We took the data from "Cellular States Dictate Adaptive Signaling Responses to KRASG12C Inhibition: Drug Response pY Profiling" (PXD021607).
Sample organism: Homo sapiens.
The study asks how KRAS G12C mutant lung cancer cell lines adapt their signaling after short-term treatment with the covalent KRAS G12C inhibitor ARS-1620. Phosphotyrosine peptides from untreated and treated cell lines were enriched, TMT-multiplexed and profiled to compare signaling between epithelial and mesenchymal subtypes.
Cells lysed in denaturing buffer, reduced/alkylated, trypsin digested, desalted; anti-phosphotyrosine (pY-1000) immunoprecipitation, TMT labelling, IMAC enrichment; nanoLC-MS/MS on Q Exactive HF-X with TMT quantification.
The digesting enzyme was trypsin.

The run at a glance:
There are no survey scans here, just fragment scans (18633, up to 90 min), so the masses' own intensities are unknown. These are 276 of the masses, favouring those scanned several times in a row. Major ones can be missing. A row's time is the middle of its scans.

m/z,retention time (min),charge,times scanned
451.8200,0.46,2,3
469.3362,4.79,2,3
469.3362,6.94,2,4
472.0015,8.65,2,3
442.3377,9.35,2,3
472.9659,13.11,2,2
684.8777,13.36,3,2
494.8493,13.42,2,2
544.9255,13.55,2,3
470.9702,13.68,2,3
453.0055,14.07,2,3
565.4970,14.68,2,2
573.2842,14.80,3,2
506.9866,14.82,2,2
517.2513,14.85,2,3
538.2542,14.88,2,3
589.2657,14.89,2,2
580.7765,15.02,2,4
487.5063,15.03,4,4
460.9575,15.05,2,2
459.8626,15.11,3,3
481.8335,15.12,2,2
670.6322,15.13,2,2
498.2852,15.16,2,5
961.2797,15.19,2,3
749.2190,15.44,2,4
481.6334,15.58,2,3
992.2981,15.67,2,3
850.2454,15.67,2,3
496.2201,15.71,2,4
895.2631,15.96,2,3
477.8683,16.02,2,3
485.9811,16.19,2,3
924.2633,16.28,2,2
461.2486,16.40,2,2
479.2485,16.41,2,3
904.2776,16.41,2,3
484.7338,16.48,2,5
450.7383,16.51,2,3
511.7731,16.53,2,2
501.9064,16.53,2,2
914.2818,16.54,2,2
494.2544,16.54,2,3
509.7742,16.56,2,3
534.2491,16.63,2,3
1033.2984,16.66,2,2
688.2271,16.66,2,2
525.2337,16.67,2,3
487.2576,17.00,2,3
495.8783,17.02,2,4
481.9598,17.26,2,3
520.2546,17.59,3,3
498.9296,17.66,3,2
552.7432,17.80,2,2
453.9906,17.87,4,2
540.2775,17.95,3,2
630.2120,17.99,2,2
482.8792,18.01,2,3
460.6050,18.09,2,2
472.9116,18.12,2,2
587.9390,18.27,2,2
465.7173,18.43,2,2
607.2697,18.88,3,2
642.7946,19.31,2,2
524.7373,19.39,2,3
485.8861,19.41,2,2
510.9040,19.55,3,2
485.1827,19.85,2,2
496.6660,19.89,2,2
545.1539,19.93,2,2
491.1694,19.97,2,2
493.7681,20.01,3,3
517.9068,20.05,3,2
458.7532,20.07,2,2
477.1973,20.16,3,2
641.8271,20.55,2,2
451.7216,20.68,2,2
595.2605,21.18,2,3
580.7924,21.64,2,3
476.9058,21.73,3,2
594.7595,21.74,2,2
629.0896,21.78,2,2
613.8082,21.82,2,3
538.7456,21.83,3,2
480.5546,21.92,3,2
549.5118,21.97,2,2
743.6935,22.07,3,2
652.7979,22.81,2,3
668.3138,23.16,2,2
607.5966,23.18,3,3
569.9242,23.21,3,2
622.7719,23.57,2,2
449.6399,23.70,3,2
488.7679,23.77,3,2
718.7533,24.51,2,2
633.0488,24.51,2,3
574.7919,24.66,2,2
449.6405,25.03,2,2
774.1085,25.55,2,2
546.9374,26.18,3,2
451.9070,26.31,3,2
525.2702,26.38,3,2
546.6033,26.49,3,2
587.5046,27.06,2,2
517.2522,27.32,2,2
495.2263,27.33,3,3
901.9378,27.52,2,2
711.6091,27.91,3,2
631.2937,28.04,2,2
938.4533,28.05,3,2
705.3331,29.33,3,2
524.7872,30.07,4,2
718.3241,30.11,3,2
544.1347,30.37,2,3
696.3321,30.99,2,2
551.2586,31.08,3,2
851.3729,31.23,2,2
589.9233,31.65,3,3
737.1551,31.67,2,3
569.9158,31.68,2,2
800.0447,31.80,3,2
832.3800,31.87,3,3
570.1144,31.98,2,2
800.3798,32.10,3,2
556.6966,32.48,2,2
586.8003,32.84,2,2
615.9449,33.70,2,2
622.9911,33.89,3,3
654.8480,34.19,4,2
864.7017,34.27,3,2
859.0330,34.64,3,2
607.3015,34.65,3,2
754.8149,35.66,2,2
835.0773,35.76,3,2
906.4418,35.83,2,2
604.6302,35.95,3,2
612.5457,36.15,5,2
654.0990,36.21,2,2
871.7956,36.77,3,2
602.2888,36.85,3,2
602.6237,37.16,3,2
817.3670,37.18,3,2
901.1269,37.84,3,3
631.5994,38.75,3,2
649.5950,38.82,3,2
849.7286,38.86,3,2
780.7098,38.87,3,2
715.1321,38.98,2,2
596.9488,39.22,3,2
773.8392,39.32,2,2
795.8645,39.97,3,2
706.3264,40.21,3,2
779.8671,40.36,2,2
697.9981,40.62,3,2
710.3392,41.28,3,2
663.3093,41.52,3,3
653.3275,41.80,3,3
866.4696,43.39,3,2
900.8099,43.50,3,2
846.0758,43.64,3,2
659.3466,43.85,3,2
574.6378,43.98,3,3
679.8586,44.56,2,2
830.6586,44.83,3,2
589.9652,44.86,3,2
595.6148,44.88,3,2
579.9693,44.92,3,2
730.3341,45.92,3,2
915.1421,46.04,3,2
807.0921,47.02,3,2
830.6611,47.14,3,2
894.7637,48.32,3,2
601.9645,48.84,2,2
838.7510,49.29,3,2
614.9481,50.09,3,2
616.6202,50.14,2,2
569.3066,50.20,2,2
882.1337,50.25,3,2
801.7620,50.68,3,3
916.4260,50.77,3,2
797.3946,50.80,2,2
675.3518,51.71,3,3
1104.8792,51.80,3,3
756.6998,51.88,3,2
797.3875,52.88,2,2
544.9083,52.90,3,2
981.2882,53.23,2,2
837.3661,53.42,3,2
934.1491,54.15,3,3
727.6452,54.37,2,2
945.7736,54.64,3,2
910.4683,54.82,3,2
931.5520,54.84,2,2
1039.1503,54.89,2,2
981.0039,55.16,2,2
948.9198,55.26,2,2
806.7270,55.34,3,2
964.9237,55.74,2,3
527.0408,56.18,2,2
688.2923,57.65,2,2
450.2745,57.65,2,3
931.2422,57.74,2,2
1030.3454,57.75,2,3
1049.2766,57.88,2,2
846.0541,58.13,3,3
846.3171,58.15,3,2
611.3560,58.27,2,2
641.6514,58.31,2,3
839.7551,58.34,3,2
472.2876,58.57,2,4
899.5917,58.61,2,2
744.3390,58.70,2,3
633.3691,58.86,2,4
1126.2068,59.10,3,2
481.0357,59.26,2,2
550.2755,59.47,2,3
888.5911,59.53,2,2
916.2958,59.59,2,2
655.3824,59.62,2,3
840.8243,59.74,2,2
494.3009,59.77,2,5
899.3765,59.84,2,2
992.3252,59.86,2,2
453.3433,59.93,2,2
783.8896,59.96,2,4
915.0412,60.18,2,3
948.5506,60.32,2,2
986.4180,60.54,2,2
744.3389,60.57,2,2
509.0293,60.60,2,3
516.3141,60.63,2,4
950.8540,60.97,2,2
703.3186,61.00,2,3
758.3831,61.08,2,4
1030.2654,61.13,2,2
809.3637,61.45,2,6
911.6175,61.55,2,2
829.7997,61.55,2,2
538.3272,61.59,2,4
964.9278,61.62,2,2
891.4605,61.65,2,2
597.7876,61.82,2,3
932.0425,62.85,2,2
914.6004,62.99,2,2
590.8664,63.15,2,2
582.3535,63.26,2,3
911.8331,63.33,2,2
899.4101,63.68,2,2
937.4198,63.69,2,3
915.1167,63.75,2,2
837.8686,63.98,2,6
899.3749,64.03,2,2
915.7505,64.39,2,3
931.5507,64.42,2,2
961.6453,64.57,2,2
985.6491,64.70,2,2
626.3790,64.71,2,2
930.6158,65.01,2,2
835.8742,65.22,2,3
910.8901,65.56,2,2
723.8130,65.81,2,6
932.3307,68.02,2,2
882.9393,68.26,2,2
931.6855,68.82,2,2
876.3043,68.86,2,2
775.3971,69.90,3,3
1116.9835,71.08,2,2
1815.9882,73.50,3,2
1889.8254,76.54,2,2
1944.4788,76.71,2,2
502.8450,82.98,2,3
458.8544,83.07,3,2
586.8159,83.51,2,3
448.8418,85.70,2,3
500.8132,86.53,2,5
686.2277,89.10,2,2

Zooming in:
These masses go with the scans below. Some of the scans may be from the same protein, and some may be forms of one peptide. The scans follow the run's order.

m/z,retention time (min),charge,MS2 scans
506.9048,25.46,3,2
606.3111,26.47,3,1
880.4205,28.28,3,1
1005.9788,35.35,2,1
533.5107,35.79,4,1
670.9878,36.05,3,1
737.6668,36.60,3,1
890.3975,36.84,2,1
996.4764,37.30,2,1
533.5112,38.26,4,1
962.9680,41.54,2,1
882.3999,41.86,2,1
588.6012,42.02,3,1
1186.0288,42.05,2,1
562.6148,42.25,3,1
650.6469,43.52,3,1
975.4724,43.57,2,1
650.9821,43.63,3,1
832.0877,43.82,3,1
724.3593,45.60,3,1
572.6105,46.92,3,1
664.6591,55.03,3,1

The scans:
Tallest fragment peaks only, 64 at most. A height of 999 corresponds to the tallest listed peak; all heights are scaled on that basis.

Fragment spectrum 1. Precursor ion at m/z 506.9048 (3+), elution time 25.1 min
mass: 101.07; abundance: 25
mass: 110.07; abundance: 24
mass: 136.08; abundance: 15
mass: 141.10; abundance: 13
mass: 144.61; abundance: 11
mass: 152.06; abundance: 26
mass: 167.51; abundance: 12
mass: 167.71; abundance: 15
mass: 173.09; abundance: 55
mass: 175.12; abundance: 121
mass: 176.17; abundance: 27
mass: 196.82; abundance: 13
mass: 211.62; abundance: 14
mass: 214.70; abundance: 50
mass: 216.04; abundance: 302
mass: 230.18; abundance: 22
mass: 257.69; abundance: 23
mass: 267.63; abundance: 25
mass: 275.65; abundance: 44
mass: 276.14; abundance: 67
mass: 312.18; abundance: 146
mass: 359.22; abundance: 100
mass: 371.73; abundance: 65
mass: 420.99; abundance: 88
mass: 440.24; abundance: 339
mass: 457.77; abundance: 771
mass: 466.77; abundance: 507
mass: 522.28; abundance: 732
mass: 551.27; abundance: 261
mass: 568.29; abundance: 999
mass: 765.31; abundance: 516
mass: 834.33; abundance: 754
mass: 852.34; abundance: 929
First choice: (+229.16)-EYY(+79.97)SVQQHR
ID confidence: 95%
Other contenders: nothing close
Interpreted peaks: y1 at 175.12 | y2 at 312.18 | y3 at 440.24 | y4 at 568.29 | b1 at 359.22 | b2 at 522.28 | b3 at 765.31 | b4 at 852.34 | y4-NH3 at 551.27 | y4-NH3++ at 276.14 | b4-H2O at 834.33 | imm. Q at 101.07 | imm. H at 110.07 | imm. Y at 136.08 | imm. Y(ph) at 216.04

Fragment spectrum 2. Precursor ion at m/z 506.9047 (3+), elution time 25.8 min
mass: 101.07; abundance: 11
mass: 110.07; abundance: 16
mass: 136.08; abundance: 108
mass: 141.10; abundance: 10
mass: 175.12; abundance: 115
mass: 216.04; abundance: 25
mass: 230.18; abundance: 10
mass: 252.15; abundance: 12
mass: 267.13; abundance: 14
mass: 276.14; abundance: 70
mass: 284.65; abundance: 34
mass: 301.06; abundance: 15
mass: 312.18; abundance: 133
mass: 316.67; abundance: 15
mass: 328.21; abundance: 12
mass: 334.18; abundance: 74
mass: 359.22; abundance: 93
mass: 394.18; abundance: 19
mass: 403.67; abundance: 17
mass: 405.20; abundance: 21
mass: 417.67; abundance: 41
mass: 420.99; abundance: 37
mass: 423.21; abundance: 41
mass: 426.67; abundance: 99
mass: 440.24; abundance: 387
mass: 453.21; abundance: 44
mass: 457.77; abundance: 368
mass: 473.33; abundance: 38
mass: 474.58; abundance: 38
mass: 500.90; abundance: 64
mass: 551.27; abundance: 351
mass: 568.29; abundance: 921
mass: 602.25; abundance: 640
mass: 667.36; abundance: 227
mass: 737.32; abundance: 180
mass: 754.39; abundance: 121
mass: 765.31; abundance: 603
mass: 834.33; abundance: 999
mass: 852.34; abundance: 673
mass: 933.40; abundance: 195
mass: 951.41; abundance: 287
The same precursor as scan 1. A modification may sit on another residue here, which would move the fragments between the two sites. Shared peaks include that scan's b3, b4, y1, y2, y3 and y4.
First choice: (+229.16)-EY(+79.97)YSVQQHR
ID confidence: 98%
Other contenders: nothing close
Interpreted peaks: y1 at 175.12 | y2 at 312.18 | y3 at 440.24 | y4 at 568.29 | y4++ at 284.65 | y5 at 667.36 | y5++ at 334.18 | y6 at 754.39 | b2 at 602.25 | b3 at 765.31 | b4 at 852.34 | b5 at 951.41 | y3-NH3 at 423.21 | y4-NH3 at 551.27 | y4-NH3++ at 276.14 | b4-H2O at 834.33 | b5-H2O at 933.40 | a3 at 737.32 | parent-H2O+++ at 500.90 | internal QQH at 394.18 | imm. Q at 101.07 | imm. H at 110.07 | imm. Y at 136.08 | imm. Y(ph) at 216.04

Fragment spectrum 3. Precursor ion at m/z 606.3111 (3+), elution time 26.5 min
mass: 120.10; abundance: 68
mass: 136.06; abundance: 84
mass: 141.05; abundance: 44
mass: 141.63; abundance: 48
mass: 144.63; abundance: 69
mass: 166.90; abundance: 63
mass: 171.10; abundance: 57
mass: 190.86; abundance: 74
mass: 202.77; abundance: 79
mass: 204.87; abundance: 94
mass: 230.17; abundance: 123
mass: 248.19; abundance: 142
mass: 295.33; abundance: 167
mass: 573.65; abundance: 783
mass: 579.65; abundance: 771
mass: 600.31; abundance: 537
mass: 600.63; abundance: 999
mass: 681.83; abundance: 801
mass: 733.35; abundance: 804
First choice: no peptide assigned

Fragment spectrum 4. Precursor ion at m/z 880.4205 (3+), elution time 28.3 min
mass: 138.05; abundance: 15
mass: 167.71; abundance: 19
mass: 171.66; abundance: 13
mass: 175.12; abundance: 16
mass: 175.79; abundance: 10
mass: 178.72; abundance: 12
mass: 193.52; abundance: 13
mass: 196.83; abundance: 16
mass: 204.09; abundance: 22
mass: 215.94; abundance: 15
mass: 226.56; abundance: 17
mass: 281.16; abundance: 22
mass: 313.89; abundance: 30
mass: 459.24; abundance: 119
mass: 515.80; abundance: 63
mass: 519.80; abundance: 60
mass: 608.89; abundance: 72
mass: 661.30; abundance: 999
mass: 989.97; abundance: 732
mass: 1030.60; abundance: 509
First choice: (+229.16)-NDSDPTY(+79.97)GQQGHPNTWK(+229.16)R
ID confidence: 55%
Other contenders: something unlisted (prob. 45%)
Interpreted peaks: y1 at 175.12 | y6 at 1030.60 | y6++ at 515.80 | y14++ at 989.97 | b2 at 459.24 | b4 at 661.30

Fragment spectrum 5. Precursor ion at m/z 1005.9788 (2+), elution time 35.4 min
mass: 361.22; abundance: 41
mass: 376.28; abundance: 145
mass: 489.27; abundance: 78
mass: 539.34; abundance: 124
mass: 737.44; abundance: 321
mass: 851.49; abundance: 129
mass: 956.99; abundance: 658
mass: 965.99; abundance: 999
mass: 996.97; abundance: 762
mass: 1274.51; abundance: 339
First choice: (+229.16)-MQQNGY(+79.97)ENPTYK(+229.16)
ID confidence: 99%
Other contenders: nothing close
Interpreted peaks: y1 at 376.28 | y2 at 539.34 | y4 at 737.44 | y5 at 851.49 | b1 at 361.22 | b2 at 489.27 | b8 at 1274.51 | parent-H3PO4++ at 956.99 | parent-H2O++ at 996.97

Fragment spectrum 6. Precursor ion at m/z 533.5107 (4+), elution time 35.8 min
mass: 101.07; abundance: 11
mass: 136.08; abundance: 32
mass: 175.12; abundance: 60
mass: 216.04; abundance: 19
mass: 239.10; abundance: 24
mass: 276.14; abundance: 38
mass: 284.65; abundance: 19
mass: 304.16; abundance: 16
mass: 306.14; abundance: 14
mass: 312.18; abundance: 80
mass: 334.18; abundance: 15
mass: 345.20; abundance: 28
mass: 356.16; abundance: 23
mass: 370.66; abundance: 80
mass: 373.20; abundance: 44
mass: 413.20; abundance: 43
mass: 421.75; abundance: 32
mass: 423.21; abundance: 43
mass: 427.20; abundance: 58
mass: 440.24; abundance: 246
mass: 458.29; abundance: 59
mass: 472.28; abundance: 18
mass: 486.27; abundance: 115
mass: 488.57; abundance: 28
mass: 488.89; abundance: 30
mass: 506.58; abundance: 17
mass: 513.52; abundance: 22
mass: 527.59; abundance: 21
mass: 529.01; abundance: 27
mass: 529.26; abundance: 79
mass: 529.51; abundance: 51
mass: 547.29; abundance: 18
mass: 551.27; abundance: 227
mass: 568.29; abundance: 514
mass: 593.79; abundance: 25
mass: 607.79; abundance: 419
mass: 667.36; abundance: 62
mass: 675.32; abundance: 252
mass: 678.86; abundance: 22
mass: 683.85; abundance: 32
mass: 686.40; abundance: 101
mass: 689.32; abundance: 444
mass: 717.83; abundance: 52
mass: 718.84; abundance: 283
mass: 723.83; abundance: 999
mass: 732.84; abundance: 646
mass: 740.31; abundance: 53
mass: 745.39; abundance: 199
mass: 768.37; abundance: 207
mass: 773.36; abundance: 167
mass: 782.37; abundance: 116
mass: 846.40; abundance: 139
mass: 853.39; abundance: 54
Relative to scan 1, the neutral mass is about 612.32 Da heavier. Recurring here: that scan's y1, y2, y3 and y4.
First choice: (+229.16)-DILDREY(+79.97)YSVQQHR
ID confidence: 90%
Other contenders: (+229.16)-DILDREYY(+79.97)SVQQHR (prob. 5%)
Interpreted peaks under the best match: y1 at 175.12 | y2 at 312.18 | y3 at 440.24 | y4 at 568.29 | y4++ at 284.65 | y5 at 667.36 | y5++ at 334.18 | b1 at 345.20 | b2 at 458.29 | b4 at 686.40 | b5++ at 421.75 | b6++ at 486.27 | b7++ at 607.79 | b8++ at 689.32 | b9++ at 732.84 | b10++ at 782.37 | b11++ at 846.40 | y3-NH3 at 423.21 | y4-NH3 at 551.27 | y4-NH3++ at 276.14 | b9-H2O++ at 723.83 | b10-H2O++ at 773.36 | parent-H2O++++ at 529.01 | parent-NH3++++ at 529.26 | imm. Q at 101.07 | imm. Y at 136.08 | imm. Y(ph) at 216.04 | parent-NH3++++ M+1 at 529.51

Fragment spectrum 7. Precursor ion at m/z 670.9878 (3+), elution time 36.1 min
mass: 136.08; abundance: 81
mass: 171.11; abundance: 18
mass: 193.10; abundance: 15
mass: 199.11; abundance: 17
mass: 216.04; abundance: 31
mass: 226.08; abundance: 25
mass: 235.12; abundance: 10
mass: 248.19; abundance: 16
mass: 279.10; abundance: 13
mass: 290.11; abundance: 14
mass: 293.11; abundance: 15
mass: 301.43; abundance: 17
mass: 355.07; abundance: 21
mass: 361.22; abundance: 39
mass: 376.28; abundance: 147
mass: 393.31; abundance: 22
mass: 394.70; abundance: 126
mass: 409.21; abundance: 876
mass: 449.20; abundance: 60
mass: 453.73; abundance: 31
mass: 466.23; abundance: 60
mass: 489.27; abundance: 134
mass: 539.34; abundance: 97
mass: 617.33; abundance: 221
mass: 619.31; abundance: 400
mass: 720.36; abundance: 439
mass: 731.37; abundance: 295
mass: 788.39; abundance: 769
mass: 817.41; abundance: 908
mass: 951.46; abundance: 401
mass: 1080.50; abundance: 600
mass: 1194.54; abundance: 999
The same neutral mass as scan 5, in a different charge state. A modification may sit on another residue here, which would move the fragments between the two sites. Shared peaks include scan 5's b1, b2 and y1.
First choice: (+229.16)-MQQNGYENPTY(+79.97)K(+229.16)
ID confidence: 99%
Other contenders: nothing close
Interpreted peaks: y1 at 376.28 | y2 at 619.31 | y3 at 720.36 | y4 at 817.41 | y4++ at 409.21 | y5++ at 466.23 | b1 at 361.22 | b2 at 489.27 | b3 at 617.33 | b4 at 731.37 | b5 at 788.39 | b6 at 951.46 | b7 at 1080.50 | b8 at 1194.54 | internal PT-CO at 171.11 | internal PT at 199.11 | internal YE at 293.11 | imm. Y at 136.08 | imm. Y(ph) at 216.04

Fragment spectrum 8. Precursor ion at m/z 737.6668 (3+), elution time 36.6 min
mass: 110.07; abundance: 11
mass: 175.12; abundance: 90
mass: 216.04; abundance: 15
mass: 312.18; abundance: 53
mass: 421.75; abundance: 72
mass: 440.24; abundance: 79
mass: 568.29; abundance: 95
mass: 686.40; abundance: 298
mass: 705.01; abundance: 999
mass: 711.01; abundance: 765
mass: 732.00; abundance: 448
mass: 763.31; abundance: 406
Compared with scan 6, this peptide measures about 79.96 Da heavier. Shared peaks include scan 6's b4, b5++, y1, y2, y3 and y4.
First choice: (+229.16)-DILDREY(+79.97)Y(+79.97)SVQQHR
ID confidence: 85%
Other contenders: something unlisted (prob. 15%)
Interpreted peaks: y1 at 175.12 | y2 at 312.18 | y3 at 440.24 | y4 at 568.29 | y10++ at 763.31 | b4 at 686.40 | b5++ at 421.75 | parent-H3PO4+++ at 705.01 | parent-NH3+++ at 732.00 | imm. H at 110.07 | imm. Y(ph) at 216.04

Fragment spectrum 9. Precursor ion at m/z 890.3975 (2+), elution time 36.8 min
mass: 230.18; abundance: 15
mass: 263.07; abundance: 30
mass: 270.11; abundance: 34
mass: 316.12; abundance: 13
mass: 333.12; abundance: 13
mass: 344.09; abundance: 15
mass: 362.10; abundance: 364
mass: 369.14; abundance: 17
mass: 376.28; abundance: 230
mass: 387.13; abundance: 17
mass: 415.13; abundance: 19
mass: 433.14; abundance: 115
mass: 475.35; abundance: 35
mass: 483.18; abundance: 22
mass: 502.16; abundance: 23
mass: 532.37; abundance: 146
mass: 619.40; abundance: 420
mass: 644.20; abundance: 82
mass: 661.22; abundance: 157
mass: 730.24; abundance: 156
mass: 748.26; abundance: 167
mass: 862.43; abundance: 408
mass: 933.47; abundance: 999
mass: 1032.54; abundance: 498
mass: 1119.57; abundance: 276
First choice: (+42.01)-GDM(+15.99)ANNSVAY(+79.97)SGVK(+229.16)
ID confidence: 99%
Other contenders: nothing close
Interpreted peaks: y1 at 376.28 | y2 at 475.35 | y3 at 532.37 | y4 at 619.40 | y5 at 862.43 | y6 at 933.47 | y7 at 1032.54 | y8 at 1119.57 | b3 at 362.10 | b4 at 433.14 | b6 at 661.22 | b7 at 748.26 | b3-H2O at 344.09 | b4-CH4SO at 369.14 | b4-H2O at 415.13 | b5-CH4SO at 483.18 | b6-NH3 at 644.20 | b7-H2O at 730.24 | internal DM(+15.99) at 263.07 | internal NNS at 316.12 | internal M(+15.99)AN at 333.12

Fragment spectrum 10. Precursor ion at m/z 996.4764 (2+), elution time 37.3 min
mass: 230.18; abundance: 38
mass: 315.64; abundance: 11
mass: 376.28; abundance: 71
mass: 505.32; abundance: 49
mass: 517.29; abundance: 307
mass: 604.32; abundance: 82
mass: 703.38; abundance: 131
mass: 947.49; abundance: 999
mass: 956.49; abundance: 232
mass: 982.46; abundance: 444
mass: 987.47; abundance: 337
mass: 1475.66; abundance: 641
First choice: (+229.16)-TADSVFC(+57.02)PHY(+79.97)EK(+229.16)
ID confidence: 99%
Other contenders: nothing close
Interpreted peaks: y1 at 376.28 | y2 at 505.32 | y5 at 982.46 | y9 at 1475.66 | b3 at 517.29 | b4 at 604.32 | b5 at 703.38 | parent-H3PO4++ at 947.49 | parent-H2O++ at 987.47

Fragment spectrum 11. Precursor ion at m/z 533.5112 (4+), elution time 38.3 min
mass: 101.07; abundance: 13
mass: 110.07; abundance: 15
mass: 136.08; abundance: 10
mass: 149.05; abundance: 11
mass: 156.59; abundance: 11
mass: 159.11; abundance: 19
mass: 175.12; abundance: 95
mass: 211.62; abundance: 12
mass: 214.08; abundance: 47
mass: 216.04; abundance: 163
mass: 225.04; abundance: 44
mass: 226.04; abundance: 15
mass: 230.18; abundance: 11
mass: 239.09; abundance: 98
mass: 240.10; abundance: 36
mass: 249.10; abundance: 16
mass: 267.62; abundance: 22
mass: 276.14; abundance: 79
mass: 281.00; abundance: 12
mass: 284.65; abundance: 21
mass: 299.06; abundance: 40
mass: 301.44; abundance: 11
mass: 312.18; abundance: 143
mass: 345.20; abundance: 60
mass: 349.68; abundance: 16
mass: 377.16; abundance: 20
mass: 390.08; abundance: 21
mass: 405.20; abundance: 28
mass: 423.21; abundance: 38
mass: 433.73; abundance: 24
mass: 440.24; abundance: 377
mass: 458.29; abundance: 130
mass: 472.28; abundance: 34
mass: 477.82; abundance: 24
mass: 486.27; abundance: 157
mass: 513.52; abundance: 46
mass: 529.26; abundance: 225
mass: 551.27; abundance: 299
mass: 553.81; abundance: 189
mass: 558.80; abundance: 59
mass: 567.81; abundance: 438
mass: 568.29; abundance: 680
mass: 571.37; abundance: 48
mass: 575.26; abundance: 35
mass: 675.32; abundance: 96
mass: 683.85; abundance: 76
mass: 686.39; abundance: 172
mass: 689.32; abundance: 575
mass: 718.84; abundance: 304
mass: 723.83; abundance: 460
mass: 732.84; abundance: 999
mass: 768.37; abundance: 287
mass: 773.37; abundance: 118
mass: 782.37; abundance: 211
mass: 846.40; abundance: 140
Same precursor as scan 6, but 2 min later. A modification may sit on another residue here, which would move the fragments between the two sites. Recurring here: scan 6's b9++, b10++, b11++, y1, y2, y3, y4 and y4++.
First choice: (+229.16)-DILDREYY(+79.97)SVQQHR
ID confidence: 85%
Other contenders: (+229.16)-DILDREY(+79.97)YSVQQHR (prob. 10%)
Interpreted peaks under the best match: y1 at 175.12 | y2 at 312.18 | y2++ at 156.59 | y3 at 440.24 | y4 at 568.29 | y4++ at 284.65 | b1 at 345.20 | b2 at 458.29 | b3 at 571.37 | b4 at 686.39 | b6++ at 486.27 | b7++ at 567.81 | b8++ at 689.32 | b9++ at 732.84 | b10++ at 782.37 | b11++ at 846.40 | y3-NH3 at 423.21 | y4-NH3 at 551.27 | y4-NH3++ at 276.14 | b7-H2O++ at 558.80 | b9-H2O++ at 723.83 | b10-H2O++ at 773.37 | parent-NH3++++ at 529.26 | imm. Q at 101.07 | imm. H at 110.07 | imm. Y at 136.08 | imm. Y(ph) at 216.04

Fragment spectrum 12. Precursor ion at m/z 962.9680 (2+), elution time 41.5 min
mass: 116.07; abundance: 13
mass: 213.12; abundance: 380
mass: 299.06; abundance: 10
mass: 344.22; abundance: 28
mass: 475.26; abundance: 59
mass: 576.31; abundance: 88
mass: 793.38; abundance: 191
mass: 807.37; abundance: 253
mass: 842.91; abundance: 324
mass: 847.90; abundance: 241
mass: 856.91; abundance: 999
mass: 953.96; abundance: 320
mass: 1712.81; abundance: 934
First choice: (+229.16)-NMTPYRSPPPY(+79.97)VPP
ID confidence: 60%
Other contenders: (+229.16)-NMTPY(+79.97)RSPPPYVPP (prob. 25%)
Interpreted peaks under the best match: y1 at 116.07 | y2 at 213.12 | b1 at 344.22 | b2 at 475.26 | b3 at 576.31 | b11++ at 807.37 | b12 at 1712.81 | b12++ at 856.91 | b12-H2O++ at 847.90 | parent-H2O++ at 953.96

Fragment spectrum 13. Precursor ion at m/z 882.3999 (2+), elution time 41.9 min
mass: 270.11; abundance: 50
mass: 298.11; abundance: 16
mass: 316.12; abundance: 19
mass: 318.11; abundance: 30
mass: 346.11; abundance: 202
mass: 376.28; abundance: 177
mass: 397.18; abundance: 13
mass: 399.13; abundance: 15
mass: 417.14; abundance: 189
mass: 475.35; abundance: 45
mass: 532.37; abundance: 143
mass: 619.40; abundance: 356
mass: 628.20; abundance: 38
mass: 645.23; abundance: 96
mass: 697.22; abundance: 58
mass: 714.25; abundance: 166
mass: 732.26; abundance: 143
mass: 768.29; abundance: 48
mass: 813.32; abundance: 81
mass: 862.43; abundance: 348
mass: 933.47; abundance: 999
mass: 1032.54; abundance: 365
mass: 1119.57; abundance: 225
Relative to scan 9, this peptide measures about 16.00 Da lighter. Shared peaks include scan 9's y1, y2, y3, y4, y5, y6, y7 and y8. Moved by the same mass: that scan's b3 to 346.11, b4 to 417.14, b6 to 645.23, b7 to 732.26.
First choice: (+42.01)-GDMANNSVAY(+79.97)SGVK(+229.16)
ID confidence: 99%
Other contenders: nothing close
Interpreted peaks: y1 at 376.28 | y2 at 475.35 | y3 at 532.37 | y4 at 619.40 | y5 at 862.43 | y6 at 933.47 | y7 at 1032.54 | y8 at 1119.57 | b3 at 346.11 | b4 at 417.14 | b6 at 645.23 | b7 at 732.26 | b4-H2O at 399.13 | b6-NH3 at 628.20 | b7-H2O at 714.25 | b8-H2O at 813.32 | a3 at 318.11 | internal NNS-H2O at 298.11 | internal NNS at 316.12

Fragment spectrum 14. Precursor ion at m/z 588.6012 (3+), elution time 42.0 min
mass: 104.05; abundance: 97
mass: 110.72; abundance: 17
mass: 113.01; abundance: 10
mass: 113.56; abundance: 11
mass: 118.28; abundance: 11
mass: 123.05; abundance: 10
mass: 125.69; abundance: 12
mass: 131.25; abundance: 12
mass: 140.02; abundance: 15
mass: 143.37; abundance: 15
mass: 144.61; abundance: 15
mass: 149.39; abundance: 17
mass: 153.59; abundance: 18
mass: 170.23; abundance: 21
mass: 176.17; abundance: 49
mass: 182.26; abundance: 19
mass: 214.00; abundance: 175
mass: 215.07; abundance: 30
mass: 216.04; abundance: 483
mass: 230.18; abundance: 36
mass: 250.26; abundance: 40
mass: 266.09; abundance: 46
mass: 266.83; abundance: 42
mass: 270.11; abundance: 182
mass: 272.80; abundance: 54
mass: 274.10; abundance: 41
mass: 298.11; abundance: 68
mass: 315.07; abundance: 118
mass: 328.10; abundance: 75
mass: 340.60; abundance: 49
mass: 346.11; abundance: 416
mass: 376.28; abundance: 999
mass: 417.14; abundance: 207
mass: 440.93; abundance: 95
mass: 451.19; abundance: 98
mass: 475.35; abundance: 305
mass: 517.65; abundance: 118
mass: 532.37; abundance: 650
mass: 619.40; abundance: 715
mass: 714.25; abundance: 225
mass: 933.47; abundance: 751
Same neutral mass as scan 13, at another charge and at about the same time. The peaks in common include that scan's b3, b4, y1, y2, y3, y4 and y6.
First choice: (+42.01)-GDMANNSVAY(+79.97)SGVK(+229.16)
ID confidence: 90%
Other contenders: (+42.01)-GDMANNS(+79.97)VAYSGVK(+229.16) (prob. 5%)
Interpreted peaks under the best match: y1 at 376.28 | y2 at 475.35 | y3 at 532.37 | y4 at 619.40 | y6 at 933.47 | b2 at 215.07 | b3 at 346.11 | b4 at 417.14 | b3-H2O at 328.10 | b7-H2O at 714.25 | internal AY(+79.97) at 315.07 | imm. M at 104.05 | imm. Y(ph) at 216.04

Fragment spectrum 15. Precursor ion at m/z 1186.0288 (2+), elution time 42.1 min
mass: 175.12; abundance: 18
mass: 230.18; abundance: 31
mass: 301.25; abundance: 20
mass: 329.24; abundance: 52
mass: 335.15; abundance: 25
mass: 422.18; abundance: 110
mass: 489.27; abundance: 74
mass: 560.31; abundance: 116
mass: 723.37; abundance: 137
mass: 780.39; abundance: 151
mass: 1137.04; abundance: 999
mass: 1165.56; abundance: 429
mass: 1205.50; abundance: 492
First choice: (+229.16)-VC(+57.02)AYGAQGEGPY(+79.97)SSLVSC(+57.02)R with an M+1 precursor
ID confidence: 70%
Other contenders: (+229.16)-VC(+57.02)AYGAQGEGPYSS(+79.97)LVSC(+57.02)R with an M+1 precursor (prob. 15%); (+229.16)-VC(+57.02)AYGAQGEGPYS(+79.97)SLVSC(+57.02)R with an M+1 precursor (prob. 15%)
Interpreted peaks under the best match: y1 at 175.12 | y2 at 335.15 | y3 at 422.18 | y10 at 1205.50 | b1 at 329.24 | b2 at 489.27 | b3 at 560.31 | b4 at 723.37 | b5 at 780.39 | b9 at 1165.56

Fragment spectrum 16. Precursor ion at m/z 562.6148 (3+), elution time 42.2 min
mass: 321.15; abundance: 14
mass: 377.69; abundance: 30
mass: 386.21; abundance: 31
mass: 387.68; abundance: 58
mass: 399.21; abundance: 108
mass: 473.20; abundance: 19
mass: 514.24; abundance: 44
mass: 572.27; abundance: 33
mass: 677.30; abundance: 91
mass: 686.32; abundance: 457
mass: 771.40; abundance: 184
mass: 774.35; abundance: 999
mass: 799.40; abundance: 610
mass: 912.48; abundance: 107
First choice: (+229.16)-Y(+79.97)VNILPYDHSR
ID confidence: 99%
Other contenders: nothing close
Interpreted peaks: y3 at 399.21 | y4 at 514.24 | y5 at 677.30 | y6 at 774.35 | y6++ at 387.68 | b1 at 473.20 | b2 at 572.27 | b3 at 686.32 | b4 at 799.40 | b5 at 912.48 | a4 at 771.40

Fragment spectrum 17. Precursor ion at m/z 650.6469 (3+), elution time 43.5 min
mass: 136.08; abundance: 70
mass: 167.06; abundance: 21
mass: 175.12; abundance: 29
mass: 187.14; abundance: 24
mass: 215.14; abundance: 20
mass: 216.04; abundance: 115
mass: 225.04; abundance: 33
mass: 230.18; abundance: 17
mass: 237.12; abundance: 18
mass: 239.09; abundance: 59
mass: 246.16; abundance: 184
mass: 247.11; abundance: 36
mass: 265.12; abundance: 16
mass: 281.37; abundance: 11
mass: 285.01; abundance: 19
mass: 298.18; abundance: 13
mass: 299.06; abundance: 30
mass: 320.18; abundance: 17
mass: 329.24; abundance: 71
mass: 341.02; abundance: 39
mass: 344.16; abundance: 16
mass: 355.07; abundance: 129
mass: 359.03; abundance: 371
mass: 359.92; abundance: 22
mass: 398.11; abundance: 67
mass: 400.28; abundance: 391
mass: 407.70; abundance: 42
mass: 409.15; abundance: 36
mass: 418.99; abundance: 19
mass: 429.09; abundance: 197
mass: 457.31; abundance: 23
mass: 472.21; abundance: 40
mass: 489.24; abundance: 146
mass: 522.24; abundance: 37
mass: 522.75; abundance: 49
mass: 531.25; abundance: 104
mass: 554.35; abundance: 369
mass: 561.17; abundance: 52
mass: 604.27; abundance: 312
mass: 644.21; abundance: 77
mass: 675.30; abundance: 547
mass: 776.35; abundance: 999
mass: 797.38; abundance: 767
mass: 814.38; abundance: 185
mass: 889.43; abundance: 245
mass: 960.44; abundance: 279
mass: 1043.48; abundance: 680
First choice: (+229.16)-VAPGY(+79.97)YTLTADQDAR
ID confidence: 95%
Other contenders: nothing close
Interpreted peaks: y1 at 175.12 | y2 at 246.16 | y4 at 489.24 | y5 at 604.27 | y6 at 675.30 | y7 at 776.35 | y8 at 889.43 | b4 at 554.35 | b5 at 797.38 | b6 at 960.44 | y3-NH3 at 344.16 | y4-NH3 at 472.21 | b7-H2O at 1043.48 | internal TL-CO at 187.14 | internal TL at 215.14 | internal YT-CO at 237.12 | internal YT-H2O at 247.11 | internal YT at 265.12 | internal PGY(+79.97) at 398.11 | internal PGY(+79.97)Y at 561.17 | imm. Y at 136.08 | imm. Y(ph) at 216.04

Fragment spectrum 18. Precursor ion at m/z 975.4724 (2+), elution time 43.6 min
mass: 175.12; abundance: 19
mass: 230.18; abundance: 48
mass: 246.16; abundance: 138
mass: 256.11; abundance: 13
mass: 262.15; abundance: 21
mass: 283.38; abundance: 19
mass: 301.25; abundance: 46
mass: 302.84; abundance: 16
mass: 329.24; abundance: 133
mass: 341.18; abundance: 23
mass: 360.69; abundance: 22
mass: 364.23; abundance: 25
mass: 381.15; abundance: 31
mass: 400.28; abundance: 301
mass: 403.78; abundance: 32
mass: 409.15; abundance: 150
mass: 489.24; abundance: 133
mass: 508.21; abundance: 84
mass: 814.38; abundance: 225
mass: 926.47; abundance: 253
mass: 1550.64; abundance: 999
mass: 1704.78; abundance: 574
The same neutral mass as scan 17, in a different charge state and at about the same time. Recurring here: scan 17's y1, y2 and y4.
First choice: (+229.16)-VAPGY(+79.97)YTLTADQDAR
ID confidence: 50%
Other contenders: (+229.16)-VAPGYY(+79.97)TLTADQDAR (prob. 40%)
Interpreted peaks under the best match: y1 at 175.12 | y2 at 246.16 | y4 at 489.24 | y13 at 1550.64 | b1 at 329.24 | b2 at 400.28 | b13 at 1704.78 | a1 at 301.25 | parent-H3PO4++ at 926.47

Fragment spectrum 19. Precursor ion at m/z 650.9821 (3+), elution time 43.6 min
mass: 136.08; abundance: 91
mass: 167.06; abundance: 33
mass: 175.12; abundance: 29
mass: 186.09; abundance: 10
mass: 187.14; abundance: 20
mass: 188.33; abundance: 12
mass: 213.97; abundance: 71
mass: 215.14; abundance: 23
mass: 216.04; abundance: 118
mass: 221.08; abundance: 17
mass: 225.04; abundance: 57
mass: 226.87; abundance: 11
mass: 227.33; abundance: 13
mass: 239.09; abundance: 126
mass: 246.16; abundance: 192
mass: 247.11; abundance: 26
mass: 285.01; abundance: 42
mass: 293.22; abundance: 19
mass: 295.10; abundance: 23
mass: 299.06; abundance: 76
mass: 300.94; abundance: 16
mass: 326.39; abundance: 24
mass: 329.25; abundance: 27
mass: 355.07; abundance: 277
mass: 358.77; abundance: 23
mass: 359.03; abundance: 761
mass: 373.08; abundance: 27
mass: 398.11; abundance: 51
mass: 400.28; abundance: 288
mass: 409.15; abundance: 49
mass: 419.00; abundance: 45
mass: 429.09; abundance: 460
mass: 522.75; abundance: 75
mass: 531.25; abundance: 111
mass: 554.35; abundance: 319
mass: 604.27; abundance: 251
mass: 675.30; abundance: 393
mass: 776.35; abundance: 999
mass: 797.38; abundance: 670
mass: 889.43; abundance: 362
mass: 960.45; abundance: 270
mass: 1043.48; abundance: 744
First choice: (+229.16)-VAPGY(+79.97)YTLTADQDAR with an M+1 precursor
ID confidence: 98%
Other contenders: nothing close
Interpreted peaks: y1 at 175.12 | y2 at 246.16 | y5 at 604.27 | y6 at 675.30 | y7 at 776.35 | y8 at 889.43 | b1 at 329.25 | b2 at 400.28 | b4 at 554.35 | b5 at 797.38 | b6 at 960.45 | b7-H2O at 1043.48 | internal TL-CO at 187.14 | internal TL at 215.14 | internal PGY(+79.97) at 398.11 | imm. Y at 136.08 | imm. Y(ph) at 216.04

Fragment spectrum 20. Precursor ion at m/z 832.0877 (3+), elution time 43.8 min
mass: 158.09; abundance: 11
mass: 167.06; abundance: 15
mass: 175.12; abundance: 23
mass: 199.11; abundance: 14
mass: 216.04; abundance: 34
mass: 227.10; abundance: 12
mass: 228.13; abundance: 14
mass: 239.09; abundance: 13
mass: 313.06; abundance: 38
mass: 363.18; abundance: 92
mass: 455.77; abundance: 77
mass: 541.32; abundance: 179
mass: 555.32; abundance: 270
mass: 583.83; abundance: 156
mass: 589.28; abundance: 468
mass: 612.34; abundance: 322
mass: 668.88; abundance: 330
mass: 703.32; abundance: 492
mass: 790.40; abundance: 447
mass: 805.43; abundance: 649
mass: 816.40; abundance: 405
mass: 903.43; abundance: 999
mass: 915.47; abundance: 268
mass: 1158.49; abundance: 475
First choice: (+229.16)-ERPALNAQGGIY(+79.97)VINPEMGR
ID confidence: 99%
Other contenders: nothing close
Interpreted peaks: y1 at 175.12 | y3 at 363.18 | y5 at 589.28 | y6 at 703.32 | y7 at 816.40 | y8 at 915.47 | y9 at 1158.49 | b6++ at 455.77 | b8++ at 555.32 | b9++ at 583.83 | b10++ at 612.34 | b11++ at 668.88 | b12++ at 790.40 | y1-NH3 at 158.09 | internal PE-CO at 199.11 | internal PE at 227.10 | internal LN at 228.13 | imm. Y(ph) at 216.04

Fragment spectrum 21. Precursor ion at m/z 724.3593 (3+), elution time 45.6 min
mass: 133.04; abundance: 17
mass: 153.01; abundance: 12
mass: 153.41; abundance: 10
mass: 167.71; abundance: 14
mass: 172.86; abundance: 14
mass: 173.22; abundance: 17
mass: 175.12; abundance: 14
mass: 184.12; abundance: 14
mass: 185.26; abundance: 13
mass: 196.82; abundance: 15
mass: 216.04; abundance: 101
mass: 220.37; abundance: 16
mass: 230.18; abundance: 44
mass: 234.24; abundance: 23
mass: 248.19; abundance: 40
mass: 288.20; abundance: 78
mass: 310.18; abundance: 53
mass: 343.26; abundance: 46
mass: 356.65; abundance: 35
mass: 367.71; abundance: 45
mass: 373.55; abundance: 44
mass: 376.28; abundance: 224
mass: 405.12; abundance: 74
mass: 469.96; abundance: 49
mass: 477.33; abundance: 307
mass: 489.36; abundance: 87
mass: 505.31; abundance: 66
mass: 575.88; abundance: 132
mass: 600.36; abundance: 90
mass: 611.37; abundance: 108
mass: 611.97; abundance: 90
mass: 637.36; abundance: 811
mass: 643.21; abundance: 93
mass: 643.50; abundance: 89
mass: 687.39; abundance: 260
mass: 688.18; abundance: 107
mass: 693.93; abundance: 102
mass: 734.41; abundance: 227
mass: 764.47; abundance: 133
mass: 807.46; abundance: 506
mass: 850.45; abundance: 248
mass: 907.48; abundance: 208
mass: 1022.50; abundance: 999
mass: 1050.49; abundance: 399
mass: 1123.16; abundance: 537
First choice: (+229.16)-IQESYGDVY(+79.97)GIC(+57.02)TK(+229.16)
ID confidence: 99%
Other contenders: nothing close
Interpreted peaks: y1 at 376.28 | y2 at 477.33 | y3 at 637.36 | y5 at 807.46 | y6 at 1050.49 | b1 at 343.26 | b3 at 600.36 | b4 at 687.39 | b5 at 850.45 | b6 at 907.48 | b7 at 1022.50 | y3-H2O++ at 310.18 | imm. C(cam) at 133.04 | imm. Y(ph) at 216.04

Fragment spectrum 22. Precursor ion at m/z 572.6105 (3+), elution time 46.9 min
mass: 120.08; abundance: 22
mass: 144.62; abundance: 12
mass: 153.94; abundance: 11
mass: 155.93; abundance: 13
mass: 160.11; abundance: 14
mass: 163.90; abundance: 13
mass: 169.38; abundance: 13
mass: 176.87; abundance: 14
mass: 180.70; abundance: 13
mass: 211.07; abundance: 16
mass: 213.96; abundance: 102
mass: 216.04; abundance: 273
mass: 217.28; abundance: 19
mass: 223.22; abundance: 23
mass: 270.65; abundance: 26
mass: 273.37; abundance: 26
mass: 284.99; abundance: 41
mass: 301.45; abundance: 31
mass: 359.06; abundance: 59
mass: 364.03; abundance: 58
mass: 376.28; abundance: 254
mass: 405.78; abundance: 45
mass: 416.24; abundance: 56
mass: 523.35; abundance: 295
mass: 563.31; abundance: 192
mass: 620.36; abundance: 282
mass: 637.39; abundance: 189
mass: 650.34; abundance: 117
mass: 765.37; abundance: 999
First choice: (+229.16)-DAFSDY(+79.97)ANFK(+229.16)
ID confidence: 99%
Other contenders: nothing close
Interpreted peaks: y1 at 376.28 | y2 at 523.35 | y3 at 637.39 | b2 at 416.24 | b3 at 563.31 | b4 at 650.34 | b5 at 765.37 | y3-NH3 at 620.36 | internal DY(+79.97) at 359.06 | imm. F at 120.08 | imm. Y(ph) at 216.04

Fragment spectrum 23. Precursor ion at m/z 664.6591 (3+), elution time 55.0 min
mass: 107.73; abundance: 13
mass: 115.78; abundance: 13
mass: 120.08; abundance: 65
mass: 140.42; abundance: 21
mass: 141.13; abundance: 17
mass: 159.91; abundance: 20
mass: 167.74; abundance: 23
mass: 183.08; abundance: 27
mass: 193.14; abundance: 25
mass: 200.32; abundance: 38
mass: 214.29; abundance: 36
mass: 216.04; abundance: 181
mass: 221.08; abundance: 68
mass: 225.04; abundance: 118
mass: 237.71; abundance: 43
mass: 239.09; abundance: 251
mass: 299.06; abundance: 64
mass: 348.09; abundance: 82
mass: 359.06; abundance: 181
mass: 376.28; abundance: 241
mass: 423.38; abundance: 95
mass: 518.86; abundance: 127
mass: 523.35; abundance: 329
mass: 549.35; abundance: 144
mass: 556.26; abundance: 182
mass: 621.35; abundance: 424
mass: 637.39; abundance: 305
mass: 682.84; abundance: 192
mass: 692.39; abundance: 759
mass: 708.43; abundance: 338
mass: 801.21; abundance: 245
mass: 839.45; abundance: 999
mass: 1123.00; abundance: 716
Compared with scan 22, this peptide measures about 276.15 Da heavier. Shared peaks include that scan's y1, y2 and y3. Shifted by that mass: that scan's b2 to 692.39 (b4 here), b3 to 839.45 (b5 here).
First choice: (+229.16)-YIDAFSDY(+79.97)ANFK(+229.16)
ID confidence: 90%
Other contenders: (+229.16)-YIDAFS(+79.97)DYANFK(+229.16) (prob. 10%)
Interpreted peaks under the best match: y1 at 376.28 | y2 at 523.35 | y3 at 637.39 | y4 at 708.43 | b3 at 621.35 | b4 at 692.39 | b5 at 839.45 | internal DY(+79.97) at 359.06 | imm. F at 120.08 | imm. Y(ph) at 216.04

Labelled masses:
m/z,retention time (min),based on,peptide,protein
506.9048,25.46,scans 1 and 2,(+229.16)-EY(+79.97)YSVQQHR,MST1R
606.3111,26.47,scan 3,unlabelled,-
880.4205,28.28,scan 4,(+229.16)-NDSDPTY(+79.97)GQQGHPNTWK(+229.16)R (uncertain),"LPP, if the peptide is right"
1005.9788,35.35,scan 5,(+229.16)-MQQNGY(+79.97)ENPTYK(+229.16),APP
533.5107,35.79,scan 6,(+229.16)-DILDREY(+79.97)YSVQQHR (site uncertain),MST1R
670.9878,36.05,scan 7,(+229.16)-MQQNGYENPTY(+79.97)K(+229.16),APP
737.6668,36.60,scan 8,(+229.16)-DILDREY(+79.97)Y(+79.97)SVQQHR,MST1R
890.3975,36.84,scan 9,(+42.01)-GDM(+15.99)ANNSVAY(+79.97)SGVK(+229.16),ATP2B1
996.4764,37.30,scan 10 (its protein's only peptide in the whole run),(+229.16)-TADSVFC(+57.02)PHY(+79.97)EK(+229.16),EFNB2 (rests on one peptide)
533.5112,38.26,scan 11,(+229.16)-DILDREYY(+79.97)SVQQHR (site uncertain),MST1R
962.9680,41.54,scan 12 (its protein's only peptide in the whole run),(+229.16)-NMTPYRSPPPY(+79.97)VPP (site uncertain),DAG1 (rests on one peptide)
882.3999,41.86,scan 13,(+42.01)-GDMANNSVAY(+79.97)SGVK(+229.16),ATP2B1
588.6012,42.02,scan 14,(+42.01)-GDMANNSVAY(+79.97)SGVK(+229.16) (site uncertain),ATP2B1
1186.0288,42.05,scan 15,(+229.16)-VC(+57.02)AYGAQGEGPY(+79.97)SSLVSC(+57.02)R with an M+1 precursor (site uncertain),ITGB4
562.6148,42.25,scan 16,(+229.16)-Y(+79.97)VNILPYDHSR,PTPRA
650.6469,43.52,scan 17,(+229.16)-VAPGY(+79.97)YTLTADQDAR,ITGB4
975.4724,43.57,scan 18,(+229.16)-VAPGY(+79.97)YTLTADQDAR (site uncertain),ITGB4
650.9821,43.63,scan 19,(+229.16)-VAPGY(+79.97)YTLTADQDAR with an M+1 precursor,ITGB4
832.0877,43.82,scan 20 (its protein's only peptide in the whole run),(+229.16)-ERPALNAQGGIY(+79.97)VINPEMGR,MFAP3 (rests on one peptide)
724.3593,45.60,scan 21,(+229.16)-IQESYGDVY(+79.97)GIC(+57.02)TK(+229.16),ATP2B1
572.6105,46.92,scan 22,(+229.16)-DAFSDY(+79.97)ANFK(+229.16),PTPRA
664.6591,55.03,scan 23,(+229.16)-YIDAFSDY(+79.97)ANFK(+229.16) (site uncertain),PTPRA

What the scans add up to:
- Scans 1, 2, 6, 8 and 11: 2 peptides of Macrophage-stimulating protein receptor (MST1R, Q04912). These scans cover residues 1232-1245 of its 1400 residues.
- Scans 9, 13, 14 and 21: 2 peptides of Plasma membrane calcium-transporting ATPase 1 (ATP2B1, P20020). These scans cover residues 2-15 and 49-62 of its 1220 residues.
- Scans 15, 17, 18 and 19: 2 peptides of Integrin beta-4 (ITGB4, P16144). These scans cover residues 916-930 and 1196-1214 of its 1822 residues.
- Scans 16, 22 and 23: 3 peptides of Receptor-type tyrosine-protein phosphatase alpha (PTPRA, P18433). These scans cover residues 271-281 and 791-802 of its 802 residues.